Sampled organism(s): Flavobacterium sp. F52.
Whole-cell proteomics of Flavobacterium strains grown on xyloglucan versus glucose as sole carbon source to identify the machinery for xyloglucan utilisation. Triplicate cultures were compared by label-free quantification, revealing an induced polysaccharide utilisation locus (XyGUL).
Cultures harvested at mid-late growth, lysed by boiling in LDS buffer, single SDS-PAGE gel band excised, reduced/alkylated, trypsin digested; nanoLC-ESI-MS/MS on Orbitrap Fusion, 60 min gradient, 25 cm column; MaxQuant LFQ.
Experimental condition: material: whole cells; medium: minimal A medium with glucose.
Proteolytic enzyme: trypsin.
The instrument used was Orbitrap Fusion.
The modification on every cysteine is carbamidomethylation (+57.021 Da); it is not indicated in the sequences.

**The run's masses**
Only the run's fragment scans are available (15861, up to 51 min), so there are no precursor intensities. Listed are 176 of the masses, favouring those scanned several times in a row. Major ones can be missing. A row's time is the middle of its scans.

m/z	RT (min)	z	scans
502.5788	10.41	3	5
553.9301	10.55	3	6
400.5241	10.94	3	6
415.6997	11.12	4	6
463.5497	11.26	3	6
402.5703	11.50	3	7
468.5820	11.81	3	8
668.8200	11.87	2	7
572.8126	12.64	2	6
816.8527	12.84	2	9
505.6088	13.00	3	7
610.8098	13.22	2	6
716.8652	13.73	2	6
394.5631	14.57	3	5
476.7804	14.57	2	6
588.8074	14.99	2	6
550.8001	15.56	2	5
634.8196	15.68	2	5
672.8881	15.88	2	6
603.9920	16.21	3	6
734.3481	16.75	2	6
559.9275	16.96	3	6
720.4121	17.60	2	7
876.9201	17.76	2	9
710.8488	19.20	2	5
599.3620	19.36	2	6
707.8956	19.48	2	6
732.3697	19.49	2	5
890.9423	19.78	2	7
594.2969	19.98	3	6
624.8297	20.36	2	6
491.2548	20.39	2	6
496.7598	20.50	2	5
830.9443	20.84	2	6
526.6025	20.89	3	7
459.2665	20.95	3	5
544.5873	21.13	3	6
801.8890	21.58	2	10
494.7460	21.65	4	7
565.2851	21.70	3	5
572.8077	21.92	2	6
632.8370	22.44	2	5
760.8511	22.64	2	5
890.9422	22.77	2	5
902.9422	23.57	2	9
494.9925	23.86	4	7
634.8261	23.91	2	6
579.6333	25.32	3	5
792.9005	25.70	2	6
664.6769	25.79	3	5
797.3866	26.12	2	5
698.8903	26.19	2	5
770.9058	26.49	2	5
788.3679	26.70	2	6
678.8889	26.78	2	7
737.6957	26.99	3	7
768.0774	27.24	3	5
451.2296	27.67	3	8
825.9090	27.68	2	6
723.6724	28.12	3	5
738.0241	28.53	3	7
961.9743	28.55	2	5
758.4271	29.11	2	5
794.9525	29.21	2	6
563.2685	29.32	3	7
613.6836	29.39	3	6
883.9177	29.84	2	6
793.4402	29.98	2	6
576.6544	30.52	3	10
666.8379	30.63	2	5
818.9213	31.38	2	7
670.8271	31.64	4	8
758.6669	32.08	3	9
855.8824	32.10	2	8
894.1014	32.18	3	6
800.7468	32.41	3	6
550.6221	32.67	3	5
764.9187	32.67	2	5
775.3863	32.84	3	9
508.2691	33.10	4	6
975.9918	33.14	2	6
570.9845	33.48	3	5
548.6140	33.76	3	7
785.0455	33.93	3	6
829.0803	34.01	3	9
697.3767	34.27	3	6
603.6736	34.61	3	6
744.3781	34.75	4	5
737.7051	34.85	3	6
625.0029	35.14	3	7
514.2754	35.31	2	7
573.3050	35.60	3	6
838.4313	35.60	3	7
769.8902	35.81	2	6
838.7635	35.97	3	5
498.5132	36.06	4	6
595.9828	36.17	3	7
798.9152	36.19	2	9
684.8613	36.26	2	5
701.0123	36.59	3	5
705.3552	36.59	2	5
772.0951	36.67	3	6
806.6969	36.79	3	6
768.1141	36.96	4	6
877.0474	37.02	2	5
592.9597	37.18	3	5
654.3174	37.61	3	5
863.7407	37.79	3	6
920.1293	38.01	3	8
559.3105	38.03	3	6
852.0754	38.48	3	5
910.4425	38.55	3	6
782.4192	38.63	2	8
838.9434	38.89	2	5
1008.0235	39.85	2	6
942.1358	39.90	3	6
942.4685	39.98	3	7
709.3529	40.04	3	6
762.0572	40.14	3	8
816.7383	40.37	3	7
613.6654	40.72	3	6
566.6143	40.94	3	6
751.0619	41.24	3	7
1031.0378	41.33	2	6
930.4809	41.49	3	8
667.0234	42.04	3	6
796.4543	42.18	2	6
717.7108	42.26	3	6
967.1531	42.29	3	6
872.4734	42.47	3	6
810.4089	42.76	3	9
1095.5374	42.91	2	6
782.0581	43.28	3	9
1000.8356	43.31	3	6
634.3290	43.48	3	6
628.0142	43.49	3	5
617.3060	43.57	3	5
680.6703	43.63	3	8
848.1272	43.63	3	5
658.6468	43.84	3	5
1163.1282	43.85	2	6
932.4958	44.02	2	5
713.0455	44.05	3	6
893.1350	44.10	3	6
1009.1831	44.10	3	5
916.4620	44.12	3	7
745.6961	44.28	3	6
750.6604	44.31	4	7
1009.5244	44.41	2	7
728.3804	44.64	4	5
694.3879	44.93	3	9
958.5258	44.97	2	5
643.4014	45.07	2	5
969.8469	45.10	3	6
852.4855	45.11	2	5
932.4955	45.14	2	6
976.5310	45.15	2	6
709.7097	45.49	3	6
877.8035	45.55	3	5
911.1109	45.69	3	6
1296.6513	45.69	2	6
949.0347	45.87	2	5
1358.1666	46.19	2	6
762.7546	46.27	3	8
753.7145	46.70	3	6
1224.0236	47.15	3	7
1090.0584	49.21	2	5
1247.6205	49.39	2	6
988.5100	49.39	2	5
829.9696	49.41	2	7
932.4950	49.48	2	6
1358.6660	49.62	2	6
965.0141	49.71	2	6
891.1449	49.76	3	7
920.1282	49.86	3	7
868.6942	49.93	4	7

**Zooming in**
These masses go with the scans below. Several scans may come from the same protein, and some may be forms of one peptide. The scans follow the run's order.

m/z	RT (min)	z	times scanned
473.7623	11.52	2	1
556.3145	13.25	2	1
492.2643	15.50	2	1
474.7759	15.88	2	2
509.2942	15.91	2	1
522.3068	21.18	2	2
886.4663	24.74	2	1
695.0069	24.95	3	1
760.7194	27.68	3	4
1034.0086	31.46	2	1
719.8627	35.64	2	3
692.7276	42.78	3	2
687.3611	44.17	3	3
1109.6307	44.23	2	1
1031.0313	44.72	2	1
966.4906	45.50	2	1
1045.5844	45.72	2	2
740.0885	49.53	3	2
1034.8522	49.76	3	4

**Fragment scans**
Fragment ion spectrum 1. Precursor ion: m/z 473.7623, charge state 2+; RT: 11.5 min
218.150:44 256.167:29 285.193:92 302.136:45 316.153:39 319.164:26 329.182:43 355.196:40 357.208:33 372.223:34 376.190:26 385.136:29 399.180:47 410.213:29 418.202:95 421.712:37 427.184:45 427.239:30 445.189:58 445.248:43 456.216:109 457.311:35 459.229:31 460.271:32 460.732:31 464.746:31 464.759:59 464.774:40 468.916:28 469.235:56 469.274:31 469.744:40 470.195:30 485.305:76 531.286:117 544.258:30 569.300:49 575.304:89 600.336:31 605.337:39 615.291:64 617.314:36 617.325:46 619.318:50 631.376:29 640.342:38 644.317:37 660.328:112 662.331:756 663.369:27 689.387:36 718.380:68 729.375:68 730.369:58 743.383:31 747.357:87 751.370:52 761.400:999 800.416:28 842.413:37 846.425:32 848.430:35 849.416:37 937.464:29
Call: GKVSDLEAK
Estimated confidence: confident
Close rivals: none found
Protein: Glutamine--fructose-6-phosphate aminotransferase [isomerizing] (glmS, A0AAC9GI14, Flavobacterium anhuiense)
Fragment matches: 218.150 -> y2 | 285.193 -> b3 | 302.136 -> int. VSD | 329.182 -> y3-H2O | 355.196 -> b4-NH3 | 372.223 -> b4 | 445.189 -> int. SDLE | 445.248 -> y8(2+) | 460.271 -> y4 | 464.759 -> precursor-H2O(2+) | 469.235 -> b5-H2O | 575.304 -> y5 | 600.336 -> b6 | 644.317 -> y6-H2O | 662.331 -> y6 | 729.375 -> b7 | 743.383 -> y7-H2O | 761.400 -> y7 | 800.416 -> b8

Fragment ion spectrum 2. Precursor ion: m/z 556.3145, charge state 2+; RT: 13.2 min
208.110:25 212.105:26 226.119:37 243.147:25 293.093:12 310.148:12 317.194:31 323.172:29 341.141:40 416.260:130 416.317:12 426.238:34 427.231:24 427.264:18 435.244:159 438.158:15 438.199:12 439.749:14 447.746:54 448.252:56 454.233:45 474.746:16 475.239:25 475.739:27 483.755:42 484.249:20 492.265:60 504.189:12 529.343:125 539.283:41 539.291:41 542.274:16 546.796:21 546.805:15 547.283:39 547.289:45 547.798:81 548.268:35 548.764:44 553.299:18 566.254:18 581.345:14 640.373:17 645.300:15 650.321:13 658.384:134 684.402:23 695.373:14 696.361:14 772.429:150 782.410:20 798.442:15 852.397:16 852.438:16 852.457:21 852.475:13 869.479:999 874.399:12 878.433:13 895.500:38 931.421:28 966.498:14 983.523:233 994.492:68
Call: KNPNELVAAR
Estimated confidence: possible
Close rivals: KNPNEIVAAR (possible)
Mass alone cannot separate the I and L versions.
Protein: Glutamine--fructose-6-phosphate aminotransferase [isomerizing] (glmS, A0AAC9GI14, Flavobacterium anhuiense)
Fragment matches (top candidate): 226.119 -> b2-NH3 | 243.147 -> b2 | 317.194 -> y3 | 323.172 -> b3-NH3 | 341.141 -> int. PNE | 416.260 -> y4 | 426.238 -> y8-H2O(2+) | 435.244 -> y8(2+) | 454.233 -> b4 | 483.755 -> y9-NH3(2+) | 492.265 -> y9(2+) | 529.343 -> y5 | 547.798 -> precursor-NH3(2+) | 553.299 -> int. PNELV | 566.254 -> b5-NH3 | 640.373 -> y6-H2O | 658.384 -> y6 | 696.361 -> b6 | 772.429 -> y7 | 852.457 -> y8-NH3 | 869.479 -> y8 | 966.498 -> y9-NH3 | 983.523 -> y9

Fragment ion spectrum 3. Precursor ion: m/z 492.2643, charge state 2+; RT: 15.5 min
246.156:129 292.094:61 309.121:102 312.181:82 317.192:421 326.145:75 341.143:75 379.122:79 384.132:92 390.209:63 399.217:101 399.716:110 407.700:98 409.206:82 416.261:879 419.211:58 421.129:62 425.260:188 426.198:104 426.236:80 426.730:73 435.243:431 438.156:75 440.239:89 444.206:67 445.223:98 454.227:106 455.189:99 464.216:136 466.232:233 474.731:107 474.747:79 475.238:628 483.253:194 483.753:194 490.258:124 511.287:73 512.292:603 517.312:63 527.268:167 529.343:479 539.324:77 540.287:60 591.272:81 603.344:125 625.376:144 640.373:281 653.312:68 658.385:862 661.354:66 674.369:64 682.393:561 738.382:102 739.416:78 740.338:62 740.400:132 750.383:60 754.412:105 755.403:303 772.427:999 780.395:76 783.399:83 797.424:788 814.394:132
Call: NPNELVAAR
Estimated confidence: possible
Close rivals: NPNEIVAAR (possible)
Mass alone cannot separate the I and L versions.
Protein: Glutamine--fructose-6-phosphate aminotransferase [isomerizing] (glmS, A0AAC9GI14, Flavobacterium anhuiense)
Fragment matches (top candidate): 246.156 -> y2 | 309.121 -> b3-NH3 | 317.192 -> y3 | 326.145 -> b3 | 341.143 -> int. PNE | 416.261 -> y4 | 426.236 -> y8-H2O(2+) | 426.730 -> y8-NH3(2+) | 435.243 -> y8(2+) | 438.156 -> b4-NH3 | 454.227 -> int. PNEL | 455.189 -> b4 | 483.753 -> precursor-NH3(2+) | 529.343 -> y5 | 640.373 -> y6-H2O | 658.385 -> y6 | 738.382 -> b7 | 754.412 -> y7-H2O | 755.403 -> y7-NH3 | 772.427 -> y7

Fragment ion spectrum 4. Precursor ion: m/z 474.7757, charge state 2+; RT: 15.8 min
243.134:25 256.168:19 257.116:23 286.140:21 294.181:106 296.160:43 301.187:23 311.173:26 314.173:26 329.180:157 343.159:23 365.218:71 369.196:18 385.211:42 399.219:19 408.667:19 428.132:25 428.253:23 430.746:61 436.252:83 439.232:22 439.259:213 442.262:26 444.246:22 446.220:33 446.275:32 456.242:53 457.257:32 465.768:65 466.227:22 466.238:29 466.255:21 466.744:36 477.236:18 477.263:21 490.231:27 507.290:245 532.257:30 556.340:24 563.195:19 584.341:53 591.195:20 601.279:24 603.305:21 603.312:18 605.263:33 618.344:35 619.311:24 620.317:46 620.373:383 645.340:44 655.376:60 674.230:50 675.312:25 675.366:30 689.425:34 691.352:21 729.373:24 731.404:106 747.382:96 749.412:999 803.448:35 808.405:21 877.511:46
Call: AKEIAAAFK
Estimated confidence: confident
Close rivals: none found
Protein: Glutamine--fructose-6-phosphate aminotransferase [isomerizing] (glmS, A0AAC9GI14, Flavobacterium anhuiense)
Fragment matches: 243.134 -> int. EI | 294.181 -> y2 | 301.187 -> a3 | 311.173 -> b3-H2O | 329.180 -> b3 | 365.218 -> y3 | 430.746 -> y8-NH3(2+) | 436.252 -> y4 | 439.259 -> y8(2+) | 442.262 -> b4 | 465.768 -> precursor-H2O(2+) | 507.290 -> y5 | 556.340 -> a6 | 584.341 -> b6 | 620.373 -> y6 | 655.376 -> b7 | 731.404 -> y7-H2O | 749.412 -> y7 | 877.511 -> y8

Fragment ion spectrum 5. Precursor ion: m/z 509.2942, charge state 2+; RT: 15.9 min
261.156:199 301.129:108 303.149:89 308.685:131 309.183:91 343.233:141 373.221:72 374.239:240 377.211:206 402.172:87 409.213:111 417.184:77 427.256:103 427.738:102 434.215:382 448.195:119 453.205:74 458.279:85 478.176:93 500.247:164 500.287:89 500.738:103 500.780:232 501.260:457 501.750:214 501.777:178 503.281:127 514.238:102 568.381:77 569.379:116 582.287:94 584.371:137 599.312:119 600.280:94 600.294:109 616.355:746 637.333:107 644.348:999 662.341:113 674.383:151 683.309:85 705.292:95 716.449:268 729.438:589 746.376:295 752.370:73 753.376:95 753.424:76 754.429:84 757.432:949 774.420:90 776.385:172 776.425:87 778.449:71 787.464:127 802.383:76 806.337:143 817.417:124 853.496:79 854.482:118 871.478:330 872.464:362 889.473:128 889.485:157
Call: YRNPIINK
Estimated confidence: probable
Close rivals: none found
Protein: Glutamine--fructose-6-phosphate aminotransferase [isomerizing] (glmS, A0AAC9GI14, Flavobacterium anhuiense)
Fragment matches: 261.156 -> y2 | 303.149 -> b2-NH3 | 374.239 -> y3 | 417.184 -> b3-NH3 | 434.215 -> b3 | 500.287 -> precursor-H2O(2+) | 500.780 -> precursor-NH3(2+) | 514.238 -> b4-NH3 | 584.371 -> y5 | 616.355 -> a5 | 644.348 -> b5 | 729.438 -> a6 | 757.432 -> b6 | 871.478 -> b7

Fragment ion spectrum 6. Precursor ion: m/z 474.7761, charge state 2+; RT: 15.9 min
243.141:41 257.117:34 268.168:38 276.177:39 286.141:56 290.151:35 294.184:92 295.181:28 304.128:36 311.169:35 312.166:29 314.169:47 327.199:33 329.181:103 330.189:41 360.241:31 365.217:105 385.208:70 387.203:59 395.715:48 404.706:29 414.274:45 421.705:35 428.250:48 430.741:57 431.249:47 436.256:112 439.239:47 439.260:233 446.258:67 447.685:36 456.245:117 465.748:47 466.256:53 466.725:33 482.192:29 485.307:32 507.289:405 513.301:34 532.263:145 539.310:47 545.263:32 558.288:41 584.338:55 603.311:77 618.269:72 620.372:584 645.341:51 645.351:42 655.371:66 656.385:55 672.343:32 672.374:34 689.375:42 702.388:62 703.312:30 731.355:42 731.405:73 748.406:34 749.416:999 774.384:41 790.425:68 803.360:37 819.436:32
Same precursor as scan 4 and at about the same time. Shared peaks include that scan's b7, y2, y3, y4, y5, y6, y7 and y8(2+).
Call: AKEIAAAFK
Estimated confidence: confident
Close rivals: none found
Protein: Glutamine--fructose-6-phosphate aminotransferase [isomerizing] (glmS, A0AAC9GI14, Flavobacterium anhuiense)
Fragment matches: 290.151 -> int. AAF | 294.184 -> y2 | 311.169 -> b3-H2O | 314.169 -> int. EIA | 327.199 -> int. IAAA | 329.181 -> b3 | 365.217 -> y3 | 385.208 -> int. EIAA | 430.741 -> y8-NH3(2+) | 436.256 -> y4 | 439.260 -> y8(2+) | 485.307 -> a5 | 507.289 -> y5 | 513.301 -> b5 | 584.338 -> b6 | 620.372 -> y6 | 655.371 -> b7 | 731.405 -> y7-H2O | 749.416 -> y7

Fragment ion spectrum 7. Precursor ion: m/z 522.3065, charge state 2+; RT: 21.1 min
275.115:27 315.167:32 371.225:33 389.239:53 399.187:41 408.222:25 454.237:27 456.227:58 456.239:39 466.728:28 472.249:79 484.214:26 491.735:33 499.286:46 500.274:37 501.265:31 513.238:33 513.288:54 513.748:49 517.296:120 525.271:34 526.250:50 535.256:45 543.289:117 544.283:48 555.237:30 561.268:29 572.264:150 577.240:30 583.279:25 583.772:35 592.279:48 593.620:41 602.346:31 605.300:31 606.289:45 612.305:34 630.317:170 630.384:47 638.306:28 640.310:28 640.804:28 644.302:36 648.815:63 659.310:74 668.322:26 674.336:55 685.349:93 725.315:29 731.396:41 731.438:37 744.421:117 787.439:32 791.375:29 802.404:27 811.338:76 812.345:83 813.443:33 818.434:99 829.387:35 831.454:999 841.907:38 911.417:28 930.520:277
Call: IVSNIQEIK
Estimated confidence: confident
Close rivals: none found
Protein: Glutamine--fructose-6-phosphate aminotransferase [isomerizing] (glmS, A0AAC9GI14, Flavobacterium anhuiense)
Fragment matches: 315.167 -> int. SNI | 371.225 -> y3-H2O | 389.239 -> y3 | 499.286 -> y4-H2O | 500.274 -> y4-NH3 | 517.296 -> y4 | 630.384 -> y5 | 744.421 -> y6 | 813.443 -> y7-H2O | 831.454 -> y7 | 930.520 -> y8

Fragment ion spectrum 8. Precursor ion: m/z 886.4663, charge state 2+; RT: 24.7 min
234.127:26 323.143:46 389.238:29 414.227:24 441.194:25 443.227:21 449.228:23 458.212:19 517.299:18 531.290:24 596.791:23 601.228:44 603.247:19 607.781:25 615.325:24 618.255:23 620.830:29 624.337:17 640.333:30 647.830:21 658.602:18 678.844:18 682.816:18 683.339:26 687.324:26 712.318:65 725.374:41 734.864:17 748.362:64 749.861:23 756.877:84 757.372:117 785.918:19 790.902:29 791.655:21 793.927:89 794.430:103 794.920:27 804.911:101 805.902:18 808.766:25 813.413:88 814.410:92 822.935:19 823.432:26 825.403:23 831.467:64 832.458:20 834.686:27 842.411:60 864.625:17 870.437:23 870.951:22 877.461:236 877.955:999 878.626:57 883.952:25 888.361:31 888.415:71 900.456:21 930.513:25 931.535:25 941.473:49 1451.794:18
Against scan 7, the neutral mass is about 728.32 Da heavier. Recurring here: scan 7's y3, y4, y7 and y8.
Call: QGHYDKIVSNIQEIK
Estimated confidence: confident
Close rivals: none found
Protein: Glutamine--fructose-6-phosphate aminotransferase [isomerizing] (glmS, A0AAC9GI14, Flavobacterium anhuiense)
Fragment matches: 323.143 -> b3 | 389.238 -> y3 | 517.299 -> y4 | 601.228 -> b5 | 683.339 -> b12-H2O(2+) | 712.318 -> b6-NH3 | 748.362 -> b13-NH3(2+) | 756.877 -> b13(2+) | 757.372 -> b13(2+)+i | 793.927 -> y13(2+) | 794.430 -> y13(2+)+i | 804.911 -> b14-NH3(2+) | 813.413 -> b14(2+) | 825.403 -> b7-NH3 | 831.467 -> y7 | 842.411 -> b7 | 877.461 -> precursor-H2O(2+) | 877.955 -> precursor-NH3(2+) | 930.513 -> y8 | 941.473 -> b8

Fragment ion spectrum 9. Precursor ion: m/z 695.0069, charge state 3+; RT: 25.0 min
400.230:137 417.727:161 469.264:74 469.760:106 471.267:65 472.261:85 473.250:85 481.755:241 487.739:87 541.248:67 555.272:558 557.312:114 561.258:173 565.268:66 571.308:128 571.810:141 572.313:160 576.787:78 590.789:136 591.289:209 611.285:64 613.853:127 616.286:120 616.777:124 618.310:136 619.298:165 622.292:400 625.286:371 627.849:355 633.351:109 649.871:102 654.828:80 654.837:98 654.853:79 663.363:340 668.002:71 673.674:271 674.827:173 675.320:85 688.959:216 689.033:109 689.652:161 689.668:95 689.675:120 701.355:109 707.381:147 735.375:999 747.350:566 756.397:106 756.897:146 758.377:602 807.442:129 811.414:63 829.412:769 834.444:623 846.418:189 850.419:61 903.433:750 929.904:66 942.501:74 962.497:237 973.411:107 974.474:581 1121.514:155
Call: LHANEGIVQM(ox)AGVEDNLEK
Estimated confidence: confident
Close rivals: none found
Protein: Glutamine--fructose-6-phosphate aminotransferase [isomerizing] (glmS, A0AAC9GI14, Flavobacterium anhuiense)
Fragment matches: 417.727 -> b8(2+) | 481.755 -> b9(2+) | 487.739 -> y9(2+) | 555.272 -> b10(2+) | 561.258 -> y10(2+) | 565.268 -> b5 | 590.789 -> b11(2+) | 616.286 -> y11-H2O(2+) | 616.777 -> y11-NH3(2+) | 618.310 -> y5 | 619.298 -> b12(2+) | 622.292 -> b6 | 625.286 -> y11(2+) | 673.674 -> precursor-CH4SO(3+) | 674.827 -> y12(2+) | 707.381 -> a7 | 735.375 -> b7 | 747.350 -> y6 | 834.444 -> b8 | 846.418 -> y7 | 903.433 -> y8 | 962.497 -> b9 | 974.474 -> y9 | 1121.514 -> y10

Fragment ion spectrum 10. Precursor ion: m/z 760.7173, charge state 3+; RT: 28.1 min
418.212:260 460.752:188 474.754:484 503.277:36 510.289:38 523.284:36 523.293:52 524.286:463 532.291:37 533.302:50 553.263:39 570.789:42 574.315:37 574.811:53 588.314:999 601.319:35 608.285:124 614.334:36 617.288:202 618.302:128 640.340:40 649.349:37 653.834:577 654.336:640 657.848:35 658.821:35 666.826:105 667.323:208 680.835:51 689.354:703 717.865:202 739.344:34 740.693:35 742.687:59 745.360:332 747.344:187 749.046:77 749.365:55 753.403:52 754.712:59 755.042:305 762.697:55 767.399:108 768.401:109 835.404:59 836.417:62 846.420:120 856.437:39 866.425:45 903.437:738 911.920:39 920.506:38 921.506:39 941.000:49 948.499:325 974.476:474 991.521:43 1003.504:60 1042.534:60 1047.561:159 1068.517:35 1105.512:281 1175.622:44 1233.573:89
Relative to scan 9, the neutral mass is about 197.13 Da heavier. The peaks in common include scan 9's y5, y6, y7, y8 and y9. Moved by the same mass, divided by the ion's charge: that scan's b10(2+) to 653.834 (b12(2+) here), b11(2+) to 689.354 (b13(2+) here), b12(2+) to 717.865 (b14(2+) here).
Call: GRLHANEGIVQMAGVEDNLEK
Estimated confidence: confident
Close rivals: none found
Protein: Glutamine--fructose-6-phosphate aminotransferase [isomerizing] (glmS, A0AAC9GI14, Flavobacterium anhuiense)
Fragment matches: 418.212 -> b8(2+) | 474.754 -> b9(2+) | 503.277 -> y4 | 524.286 -> b10(2+) | 553.263 -> y10(2+) | 588.314 -> b11(2+) | 608.285 -> y11-H2O(2+) | 617.288 -> y11(2+) | 618.302 -> y5 | 649.349 -> b6 | 653.834 -> b12(2+) | 654.336 -> b12(2+)+i | 666.826 -> y12(2+) | 680.835 -> b13-NH3(2+) | 689.354 -> b13(2+) | 717.865 -> b14(2+) | 747.344 -> y6 | 754.712 -> precursor-H2O(3+) | 755.042 -> precursor-NH3(3+) | 767.399 -> b15(2+) | 835.404 -> b8 | 846.420 -> y7 | 903.437 -> y8 | 920.506 -> a9 | 921.506 -> a9+i | 948.499 -> b9 | 974.476 -> y9 | 1047.561 -> b10 | 1105.512 -> y10 | 1175.622 -> b11 | 1233.573 -> y11

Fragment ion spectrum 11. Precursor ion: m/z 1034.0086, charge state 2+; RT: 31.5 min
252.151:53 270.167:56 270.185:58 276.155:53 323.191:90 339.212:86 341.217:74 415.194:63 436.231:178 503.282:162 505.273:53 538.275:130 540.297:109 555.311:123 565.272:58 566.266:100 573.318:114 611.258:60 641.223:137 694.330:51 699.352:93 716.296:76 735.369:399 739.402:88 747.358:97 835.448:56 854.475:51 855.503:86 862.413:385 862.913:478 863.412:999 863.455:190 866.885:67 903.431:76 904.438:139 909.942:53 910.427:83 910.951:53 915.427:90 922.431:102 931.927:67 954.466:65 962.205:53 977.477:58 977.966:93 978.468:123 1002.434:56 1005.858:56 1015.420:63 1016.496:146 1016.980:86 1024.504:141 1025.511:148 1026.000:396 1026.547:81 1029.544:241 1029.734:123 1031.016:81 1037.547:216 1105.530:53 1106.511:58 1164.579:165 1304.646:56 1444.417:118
Compared with scan 9, the neutral mass is about 16.00 Da lighter. Shared peaks include that scan's b5, b7, y6 and y8. Moved by the same mass: that scan's y10 to 1105.530.
Call: LHANEGIVQMAGVEDNLEK
Estimated confidence: confident
Close rivals: none found
Protein: Glutamine--fructose-6-phosphate aminotransferase [isomerizing] (glmS, A0AAC9GI14, Flavobacterium anhuiense)
Fragment matches: 276.155 -> y2 | 436.231 -> b4 | 503.282 -> y4 | 538.275 -> b10-H2O(2+) | 565.272 -> b5 | 735.369 -> b7 | 747.358 -> y6 | 903.431 -> y8 | 977.477 -> y18(2+) | 1025.511 -> precursor-NH3(2+) | 1105.530 -> y10 | 1164.579 -> b11

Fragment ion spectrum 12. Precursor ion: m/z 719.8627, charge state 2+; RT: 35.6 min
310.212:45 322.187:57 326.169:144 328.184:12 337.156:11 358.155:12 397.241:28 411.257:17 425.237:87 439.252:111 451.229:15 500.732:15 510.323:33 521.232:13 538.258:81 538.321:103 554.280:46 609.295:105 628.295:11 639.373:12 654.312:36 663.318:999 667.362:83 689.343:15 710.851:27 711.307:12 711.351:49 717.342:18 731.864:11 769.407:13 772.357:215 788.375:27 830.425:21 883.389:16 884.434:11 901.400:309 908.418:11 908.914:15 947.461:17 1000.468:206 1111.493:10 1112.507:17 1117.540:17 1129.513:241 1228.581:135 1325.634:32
Call: IPVEVEYASEFR
Estimated confidence: confident
Close rivals: none found
Protein: Glutamine--fructose-6-phosphate aminotransferase [isomerizing] (glmS, A0AAC9GI14, Flavobacterium anhuiense)
Fragment matches: 310.212 -> b3 | 322.187 -> y2 | 326.169 -> int. PVE | 328.184 -> int. VEV | 411.257 -> a4 | 425.237 -> int. PVEV | 439.252 -> b4 | 451.229 -> y3 | 500.732 -> y8(2+) | 510.323 -> a5 | 521.232 -> y4-NH3 | 538.258 -> y4 | 538.321 -> b5 | 554.280 -> int. PVEVE | 609.295 -> y5 | 639.373 -> a6 | 654.312 -> y11-H2O(2+) | 663.318 -> y11(2+) | 667.362 -> b6 | 710.851 -> precursor-H2O(2+) | 711.351 -> precursor-NH3(2+) | 717.342 -> int. PVEVEY | 772.357 -> y6 | 830.425 -> b7 | 883.389 -> y7-H2O | 901.400 -> y7 | 1000.468 -> y8 | 1111.493 -> y9-H2O | 1117.540 -> b10 | 1129.513 -> y9 | 1228.581 -> y10 | 1325.634 -> y11

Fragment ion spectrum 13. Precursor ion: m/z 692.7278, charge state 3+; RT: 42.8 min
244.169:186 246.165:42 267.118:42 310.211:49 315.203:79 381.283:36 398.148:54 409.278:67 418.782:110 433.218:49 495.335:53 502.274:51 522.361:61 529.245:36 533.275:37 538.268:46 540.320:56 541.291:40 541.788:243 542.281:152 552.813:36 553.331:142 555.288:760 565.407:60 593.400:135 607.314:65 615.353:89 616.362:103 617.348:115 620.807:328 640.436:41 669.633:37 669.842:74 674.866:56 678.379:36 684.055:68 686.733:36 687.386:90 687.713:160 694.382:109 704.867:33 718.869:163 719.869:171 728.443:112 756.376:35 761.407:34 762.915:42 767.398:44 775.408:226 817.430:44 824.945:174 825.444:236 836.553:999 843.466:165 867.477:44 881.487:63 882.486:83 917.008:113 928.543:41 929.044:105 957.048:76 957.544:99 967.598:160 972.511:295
Call: HGPIALIDEFM(ox)PVIVIAPK
Estimated confidence: likely
Close rivals: none found
Protein: Glutamine--fructose-6-phosphate aminotransferase [isomerizing] (glmS, A0AAC9GI14, Flavobacterium anhuiense), if the peptide is right
Fragment matches: 244.169 -> y2 | 310.211 -> int. PVI | 315.203 -> y3 | 418.782 -> y8(2+) | 593.400 -> int. PVIVIA | 620.807 -> b11(2+) | 640.436 -> y6 | 686.733 -> precursor-H2O(3+) | 718.869 -> b13(2+) | 775.408 -> b14(2+) | 824.945 -> b15(2+) | 825.444 -> b15(2+)+i | 836.553 -> y8 | 881.487 -> b16(2+) | 917.008 -> b17(2+)

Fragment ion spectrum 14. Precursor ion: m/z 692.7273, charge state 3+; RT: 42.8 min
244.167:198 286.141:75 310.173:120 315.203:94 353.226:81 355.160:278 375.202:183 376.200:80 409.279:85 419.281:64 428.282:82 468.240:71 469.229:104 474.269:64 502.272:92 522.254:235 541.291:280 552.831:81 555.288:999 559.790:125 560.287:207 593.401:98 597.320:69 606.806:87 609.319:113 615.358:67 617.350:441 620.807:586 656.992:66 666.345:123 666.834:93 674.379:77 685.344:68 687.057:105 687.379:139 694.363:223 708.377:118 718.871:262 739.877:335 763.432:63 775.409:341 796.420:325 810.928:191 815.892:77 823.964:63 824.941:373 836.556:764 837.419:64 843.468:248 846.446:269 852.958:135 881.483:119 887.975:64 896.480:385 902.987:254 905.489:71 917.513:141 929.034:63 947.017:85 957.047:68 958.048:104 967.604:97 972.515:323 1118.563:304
Call: HGPIALIDEFM(ox)PVIVIAPK
Estimated confidence: probable
Close rivals: none found
Protein: Glutamine--fructose-6-phosphate aminotransferase [isomerizing] (glmS, A0AAC9GI14, Flavobacterium anhuiense)
Fragment matches: 244.167 -> y2 | 315.203 -> y3 | 409.279 -> int. PVIV | 428.282 -> y4 | 593.401 -> int. PVIVIA | 620.807 -> b11(2+) | 687.057 -> precursor-NH3(3+) | 718.871 -> b13(2+) | 775.409 -> b14(2+) | 824.941 -> b15(2+) | 836.556 -> y8 | 881.483 -> b16(2+)

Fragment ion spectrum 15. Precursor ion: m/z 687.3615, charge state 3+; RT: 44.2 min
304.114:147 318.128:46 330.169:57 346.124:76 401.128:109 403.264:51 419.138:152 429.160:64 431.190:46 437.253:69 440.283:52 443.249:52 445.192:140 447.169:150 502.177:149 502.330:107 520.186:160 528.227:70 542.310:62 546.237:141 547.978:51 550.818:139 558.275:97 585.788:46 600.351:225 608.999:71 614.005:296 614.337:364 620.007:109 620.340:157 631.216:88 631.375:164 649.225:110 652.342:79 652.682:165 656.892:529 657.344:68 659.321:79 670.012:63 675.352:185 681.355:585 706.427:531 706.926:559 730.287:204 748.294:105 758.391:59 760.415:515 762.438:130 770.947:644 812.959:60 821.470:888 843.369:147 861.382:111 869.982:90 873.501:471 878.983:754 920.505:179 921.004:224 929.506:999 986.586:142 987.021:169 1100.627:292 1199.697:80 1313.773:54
Call: SDTDTEVLVNLIEEVQKK
Estimated confidence: confident
Close rivals: none found
Protein: Glutamine--fructose-6-phosphate aminotransferase [isomerizing] (glmS, A0AAC9GI14, Flavobacterium anhuiense)
Fragment matches: 304.114 -> b3 | 318.128 -> int. TDT | 346.124 -> int. DTE | 401.128 -> b4-H2O | 403.264 -> y3 | 419.138 -> b4 | 437.253 -> y7(2+) | 440.283 -> int. LVNL | 443.249 -> int. TEVL | 445.192 -> int. DTEV | 447.169 -> int. TDTE | 502.177 -> b5-H2O | 502.330 -> y4 | 520.186 -> b5 | 550.818 -> y9(2+) | 600.351 -> y10(2+) | 620.007 -> y16(3+) | 620.340 -> y16(3+)+i | 631.216 -> b6-H2O | 631.375 -> y5 | 649.225 -> b6 | 656.892 -> y11(2+) | 681.355 -> precursor-H2O(3+) | 706.427 -> y12(2+) | 706.926 -> y12(2+)+i | 730.287 -> b7-H2O | 748.294 -> b7 | 760.415 -> y6 | 762.438 -> y13-NH3(2+) | 770.947 -> y13(2+) | 812.959 -> y14-NH3(2+) | 821.470 -> y14(2+) | 843.369 -> b8-H2O | 861.382 -> b8 | 869.982 -> y15-H2O(2+) | 873.501 -> y7 | 878.983 -> y15(2+) | 920.505 -> y16-H2O(2+) | 921.004 -> y16-H2O(2+)+i | 929.506 -> y16(2+) | 986.586 -> y8 | 987.021 -> y17(2+) | 1100.627 -> y9 | 1199.697 -> y10

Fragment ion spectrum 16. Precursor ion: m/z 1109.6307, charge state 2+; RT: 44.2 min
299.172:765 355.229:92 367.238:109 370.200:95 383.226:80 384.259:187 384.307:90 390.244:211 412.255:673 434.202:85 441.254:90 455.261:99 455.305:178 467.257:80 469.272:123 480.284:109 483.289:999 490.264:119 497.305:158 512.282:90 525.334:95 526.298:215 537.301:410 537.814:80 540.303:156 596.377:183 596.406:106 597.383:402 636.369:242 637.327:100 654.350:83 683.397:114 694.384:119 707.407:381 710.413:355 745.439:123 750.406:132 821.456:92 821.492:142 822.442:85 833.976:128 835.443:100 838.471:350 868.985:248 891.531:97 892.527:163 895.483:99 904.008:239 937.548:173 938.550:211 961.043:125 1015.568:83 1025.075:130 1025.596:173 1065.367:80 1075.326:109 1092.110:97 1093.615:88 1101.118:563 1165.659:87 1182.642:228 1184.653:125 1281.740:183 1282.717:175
Call: AVQIALNQVVGAYAIAVFDKK
Estimated confidence: confident
Close rivals: none found
Protein: Glutamine--fructose-6-phosphate aminotransferase [isomerizing] (glmS, A0AAC9GI14, Flavobacterium anhuiense)
Fragment matches: 299.172 -> b3 | 384.259 -> a4 | 412.255 -> b4 | 455.261 -> int. LNQV | 483.289 -> b5 | 490.264 -> int. VFDK | 537.301 -> y4 | 596.377 -> b6 | 636.369 -> y5 | 707.407 -> y6 | 710.413 -> b7 | 821.456 -> b8-NH3 | 838.471 -> b8 | 891.531 -> y8 | 895.483 -> y17-NH3(2+) | 904.008 -> y17(2+) | 937.548 -> b9 | 1015.568 -> y19-H2O(2+) | 1093.615 -> b11 | 1101.118 -> precursor-NH3(2+) | 1182.642 -> y11 | 1281.740 -> y12

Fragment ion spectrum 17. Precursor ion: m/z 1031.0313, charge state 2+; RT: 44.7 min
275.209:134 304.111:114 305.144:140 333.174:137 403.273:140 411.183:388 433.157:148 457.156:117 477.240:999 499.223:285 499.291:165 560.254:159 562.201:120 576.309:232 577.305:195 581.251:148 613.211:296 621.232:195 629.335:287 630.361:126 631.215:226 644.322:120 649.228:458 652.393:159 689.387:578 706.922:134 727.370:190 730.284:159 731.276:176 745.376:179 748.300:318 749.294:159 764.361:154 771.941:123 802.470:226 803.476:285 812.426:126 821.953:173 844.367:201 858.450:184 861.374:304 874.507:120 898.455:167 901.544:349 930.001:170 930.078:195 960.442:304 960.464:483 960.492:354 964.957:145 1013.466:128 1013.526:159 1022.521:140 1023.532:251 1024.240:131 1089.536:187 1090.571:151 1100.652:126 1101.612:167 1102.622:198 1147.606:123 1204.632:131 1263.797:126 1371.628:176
Compared with scan 15, the neutral mass is about 0.99 Da heavier. The peaks in common include scan 15's b3, b6, b7, b8 and y3. Shifted by that mass, divided by the ion's charge: that scan's y9 to 1101.612, y12(2+) to 706.922, y14(2+) to 821.953, y16(2+) to 930.001.
Call: SDTDTEVLVN(deam)LIEEVQKK
Estimated confidence: likely
Close rivals: SDTDTEVLVNLIEEVQ(deam)KK (unlikely)
Positional isomers that this scan does not fully resolve.
Protein: Glutamine--fructose-6-phosphate aminotransferase [isomerizing] (glmS, A0AAC9GI14, Flavobacterium anhuiense)
Fragment matches (top candidate): 275.209 -> y2 | 304.111 -> b3 | 403.273 -> y3 | 433.157 -> int. DTDT | 621.232 -> a6 | 631.215 -> b6-H2O | 649.228 -> b6 | 706.922 -> y12(2+) | 730.284 -> b7-H2O | 748.300 -> b7 | 821.953 -> y14(2+) | 861.374 -> b8 | 930.001 -> y16(2+) | 960.442 -> b9 | 1022.521 -> precursor-NH3(2+) | 1101.612 -> y9 | 1102.622 -> y9+i

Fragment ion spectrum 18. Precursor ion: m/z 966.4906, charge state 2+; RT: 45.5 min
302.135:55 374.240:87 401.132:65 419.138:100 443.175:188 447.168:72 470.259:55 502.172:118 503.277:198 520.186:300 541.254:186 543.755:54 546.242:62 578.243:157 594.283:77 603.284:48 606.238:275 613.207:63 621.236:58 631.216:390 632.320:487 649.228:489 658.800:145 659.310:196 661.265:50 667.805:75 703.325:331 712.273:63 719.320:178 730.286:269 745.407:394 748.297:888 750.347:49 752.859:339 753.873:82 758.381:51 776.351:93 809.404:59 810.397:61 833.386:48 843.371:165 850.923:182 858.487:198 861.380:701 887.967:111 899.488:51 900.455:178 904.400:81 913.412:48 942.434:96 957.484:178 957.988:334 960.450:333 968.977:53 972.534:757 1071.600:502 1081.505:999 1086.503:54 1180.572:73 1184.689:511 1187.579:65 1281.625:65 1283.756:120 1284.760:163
Compared with scan 15, this peptide measures about 128.10 Da lighter. Shared peaks include that scan's b4, b5, b6, b7 and b8. Moved by the same mass: scan 15's y4 to 374.240 (y3 here), y5 to 503.277 (y4 here), y6 to 632.320 (y5 here), y7 to 745.407 (y6 here), y8 to 858.487 (y7 here).
Call: SDTDTEVLVNLIEEVQK
Estimated confidence: confident
Close rivals: none found
Protein: Glutamine--fructose-6-phosphate aminotransferase [isomerizing] (glmS, A0AAC9GI14, Flavobacterium anhuiense)
Fragment matches: 374.240 -> y3 | 401.132 -> b4-H2O | 419.138 -> b4 | 447.168 -> int. TDTE | 470.259 -> int. NLIE | 502.172 -> b5-H2O | 503.277 -> y4 | 520.186 -> b5 | 621.236 -> a6 | 631.216 -> b6-H2O | 632.320 -> y5 | 649.228 -> b6 | 730.286 -> b7-H2O | 745.407 -> y6 | 748.297 -> b7 | 833.386 -> a8 | 843.371 -> b8-H2O | 858.487 -> y7 | 861.380 -> b8 | 942.434 -> b9-H2O | 957.484 -> precursor-H2O(2+) | 957.988 -> precursor-NH3(2+) | 960.450 -> b9 | 972.534 -> y8 | 1071.600 -> y9 | 1184.689 -> y10 | 1187.579 -> b11 | 1283.756 -> y11 | 1284.760 -> y11+i

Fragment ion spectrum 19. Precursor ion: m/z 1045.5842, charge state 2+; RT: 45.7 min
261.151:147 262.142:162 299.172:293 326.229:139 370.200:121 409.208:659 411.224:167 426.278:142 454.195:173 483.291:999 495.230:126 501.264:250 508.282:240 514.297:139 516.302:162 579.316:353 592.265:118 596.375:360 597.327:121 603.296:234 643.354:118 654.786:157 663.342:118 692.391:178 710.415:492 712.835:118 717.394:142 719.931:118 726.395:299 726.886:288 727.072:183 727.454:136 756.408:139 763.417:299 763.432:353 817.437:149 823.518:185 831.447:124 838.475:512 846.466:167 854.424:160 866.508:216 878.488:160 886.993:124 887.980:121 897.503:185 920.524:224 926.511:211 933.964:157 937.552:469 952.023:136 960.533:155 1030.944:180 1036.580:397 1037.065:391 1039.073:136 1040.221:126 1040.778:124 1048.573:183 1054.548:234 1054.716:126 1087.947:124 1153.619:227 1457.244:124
Against scan 16, this peptide measures about 128.09 Da lighter. Shared peaks include scan 16's b3, b5, b6, b7, b8 and b9. Shifted by that mass: scan 16's y4 to 409.208 (y3 here), y5 to 508.282 (y4 here), y6 to 579.316 (y5 here), y8 to 763.432 (y7 here), y11 to 1054.548 (y10 here).
Call: AVQIALNQVVGAYAIAVFDK
Estimated confidence: confident
Close rivals: none found
Protein: Glutamine--fructose-6-phosphate aminotransferase [isomerizing] (glmS, A0AAC9GI14, Flavobacterium anhuiense)
Fragment matches: 262.142 -> y2 | 299.172 -> b3 | 409.208 -> y3 | 483.291 -> b5 | 508.282 -> y4 | 579.316 -> y5 | 596.375 -> b6 | 692.391 -> y6 | 710.415 -> b7 | 763.432 -> y7 | 831.447 -> y16-NH3(2+) | 838.475 -> b8 | 887.980 -> y17-NH3(2+) | 920.524 -> b9-NH3 | 926.511 -> y8 | 937.552 -> b9 | 952.023 -> y18-NH3(2+) | 960.533 -> y18(2+) | 1036.580 -> precursor-H2O(2+) | 1037.065 -> precursor-NH3(2+) | 1054.548 -> y10 | 1153.619 -> y11

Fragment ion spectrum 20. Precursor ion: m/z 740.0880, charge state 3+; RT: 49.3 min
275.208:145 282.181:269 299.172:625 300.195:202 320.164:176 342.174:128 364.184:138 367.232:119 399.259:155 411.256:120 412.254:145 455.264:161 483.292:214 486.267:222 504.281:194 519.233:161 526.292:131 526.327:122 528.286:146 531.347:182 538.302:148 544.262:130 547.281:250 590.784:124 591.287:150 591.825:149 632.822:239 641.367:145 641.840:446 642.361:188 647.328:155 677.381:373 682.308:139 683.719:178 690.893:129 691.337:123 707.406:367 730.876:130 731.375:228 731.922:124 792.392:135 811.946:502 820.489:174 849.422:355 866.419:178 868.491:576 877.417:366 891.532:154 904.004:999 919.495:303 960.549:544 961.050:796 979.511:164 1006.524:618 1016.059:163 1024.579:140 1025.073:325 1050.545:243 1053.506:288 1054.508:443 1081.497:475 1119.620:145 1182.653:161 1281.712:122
The same neutral mass as scan 16, at another charge, but 5 min later. The peaks in common include that scan's b3, b4, b5, y6, y8, y11, y12 and y17(2+).
Call: AVQIALNQVVGAYAIAVFDKK
Estimated confidence: confident
Close rivals: none found
Protein: Glutamine--fructose-6-phosphate aminotransferase [isomerizing] (glmS, A0AAC9GI14, Flavobacterium anhuiense)
Fragment matches: 275.208 -> y2 | 299.172 -> b3 | 342.174 -> int. NQV | 412.254 -> b4 | 483.292 -> b5 | 591.825 -> y11(2+) | 641.367 -> y12(2+) | 690.893 -> y13(2+) | 707.406 -> y6 | 811.946 -> y15(2+) | 820.489 -> y7 | 868.491 -> y16(2+) | 891.532 -> y8 | 904.004 -> y17(2+) | 960.549 -> y18(2+) | 961.050 -> y18(2+)+i | 1016.059 -> y19-NH3(2+) | 1024.579 -> y19(2+) | 1025.073 -> y19(2+)+i | 1182.653 -> y11 | 1281.712 -> y12

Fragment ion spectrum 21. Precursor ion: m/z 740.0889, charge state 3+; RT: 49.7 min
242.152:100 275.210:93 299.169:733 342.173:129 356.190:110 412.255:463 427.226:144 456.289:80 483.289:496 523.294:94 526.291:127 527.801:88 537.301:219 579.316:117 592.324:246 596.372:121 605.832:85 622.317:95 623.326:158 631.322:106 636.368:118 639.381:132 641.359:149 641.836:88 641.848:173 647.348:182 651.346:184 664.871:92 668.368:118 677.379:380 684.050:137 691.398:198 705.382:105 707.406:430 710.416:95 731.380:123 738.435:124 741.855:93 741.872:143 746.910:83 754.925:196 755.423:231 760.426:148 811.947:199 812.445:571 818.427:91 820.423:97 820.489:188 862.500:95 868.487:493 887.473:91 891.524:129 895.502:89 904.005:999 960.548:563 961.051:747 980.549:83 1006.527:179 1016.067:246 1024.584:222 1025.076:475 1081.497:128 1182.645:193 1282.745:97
The same neutral mass as scan 16, in a different charge state, but 6 min later. Shared peaks include scan 16's b6, b7, y4, y5, y6, y8, y11 and y17(2+).
Call: AVQIALNQVVGAYAIAVFDKK
Estimated confidence: confident
Close rivals: none found
Protein: Glutamine--fructose-6-phosphate aminotransferase [isomerizing] (glmS, A0AAC9GI14, Flavobacterium anhuiense)
Fragment matches: 275.210 -> y2 | 299.169 -> b3 | 342.173 -> int. NQV | 356.190 -> int. LNQ | 412.255 -> b4 | 427.226 -> int. ALNQ | 483.289 -> b5 | 527.801 -> y9(2+) | 537.301 -> y4 | 596.372 -> b6 | 636.368 -> y5 | 641.359 -> y12(2+) | 707.406 -> y6 | 710.416 -> b7 | 754.925 -> y14(2+) | 755.423 -> y14(2+)+i | 811.947 -> y15(2+) | 820.489 -> y7 | 868.487 -> y16(2+) | 891.524 -> y8 | 895.502 -> y17-NH3(2+) | 904.005 -> y17(2+) | 960.548 -> y18(2+) | 961.051 -> y18(2+)+i | 1016.067 -> y19-NH3(2+) | 1024.584 -> y19(2+) | 1182.645 -> y11

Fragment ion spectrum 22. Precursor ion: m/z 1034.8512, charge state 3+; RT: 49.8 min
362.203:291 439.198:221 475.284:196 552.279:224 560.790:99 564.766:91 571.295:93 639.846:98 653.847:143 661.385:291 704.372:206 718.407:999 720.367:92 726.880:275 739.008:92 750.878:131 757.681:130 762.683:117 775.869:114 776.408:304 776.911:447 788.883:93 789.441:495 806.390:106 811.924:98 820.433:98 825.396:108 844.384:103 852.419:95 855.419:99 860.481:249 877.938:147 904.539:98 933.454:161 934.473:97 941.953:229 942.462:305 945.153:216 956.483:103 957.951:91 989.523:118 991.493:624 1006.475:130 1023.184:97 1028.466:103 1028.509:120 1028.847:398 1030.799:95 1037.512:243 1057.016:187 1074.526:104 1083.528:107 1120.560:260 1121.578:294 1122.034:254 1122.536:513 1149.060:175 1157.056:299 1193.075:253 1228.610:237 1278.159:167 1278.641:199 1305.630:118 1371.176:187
Call: none found
Some peaks fit a peptide that may have been co-isolated: QIHGLELIASENFVSDEVMEAAGSVLTNK (3+), giving 362.203 -> y3 | 661.385 -> y6 | 718.407 -> y7 | 789.441 -> y8 | 860.481 -> y9 | 989.523 -> y10 | 1120.560 -> y11

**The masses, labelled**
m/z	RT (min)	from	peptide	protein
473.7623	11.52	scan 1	GKVSDLEAK	glmS
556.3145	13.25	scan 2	KNPNELVAAR (I or L uncertain)	glmS
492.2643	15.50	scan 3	NPNELVAAR (I or L uncertain)	glmS
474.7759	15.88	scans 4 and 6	AKEIAAAFK	glmS
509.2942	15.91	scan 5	YRNPIINK	glmS
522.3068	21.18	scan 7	IVSNIQEIK	glmS
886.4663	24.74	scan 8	QGHYDKIVSNIQEIK	glmS
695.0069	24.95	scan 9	LHANEGIVQM(ox)AGVEDNLEK	glmS
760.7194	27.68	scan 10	GRLHANEGIVQMAGVEDNLEK	glmS
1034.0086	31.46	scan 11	LHANEGIVQMAGVEDNLEK	glmS
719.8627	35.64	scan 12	IPVEVEYASEFR	glmS
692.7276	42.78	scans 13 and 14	HGPIALIDEFM(ox)PVIVIAPK	glmS
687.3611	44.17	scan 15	SDTDTEVLVNLIEEVQKK	glmS
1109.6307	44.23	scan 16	AVQIALNQVVGAYAIAVFDKK	glmS
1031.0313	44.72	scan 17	SDTDTEVLVN(deam)LIEEVQKK (site uncertain)	glmS
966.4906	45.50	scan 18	SDTDTEVLVNLIEEVQK	glmS
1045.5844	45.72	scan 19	AVQIALNQVVGAYAIAVFDK	glmS
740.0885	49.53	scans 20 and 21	AVQIALNQVVGAYAIAVFDKK	glmS
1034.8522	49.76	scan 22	unknown	-

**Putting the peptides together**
- Scans 1, 2, 3, 4, 5, 6, 7, 8, 9, 10, 11, 12, 14, 15, 16, 17, 18, 19, 20 and 21: 15 peptides of Glutamine--fructose-6-phosphate aminotransferase [isomerizing] (glmS, A0AAC9GI14, Flavobacterium anhuiense). These scans cover residues 50-58, 124-141, 149-178, 276-296, 328-347, 462-470 and 512-545 of its 616 residues. Scan 13 may belong here too.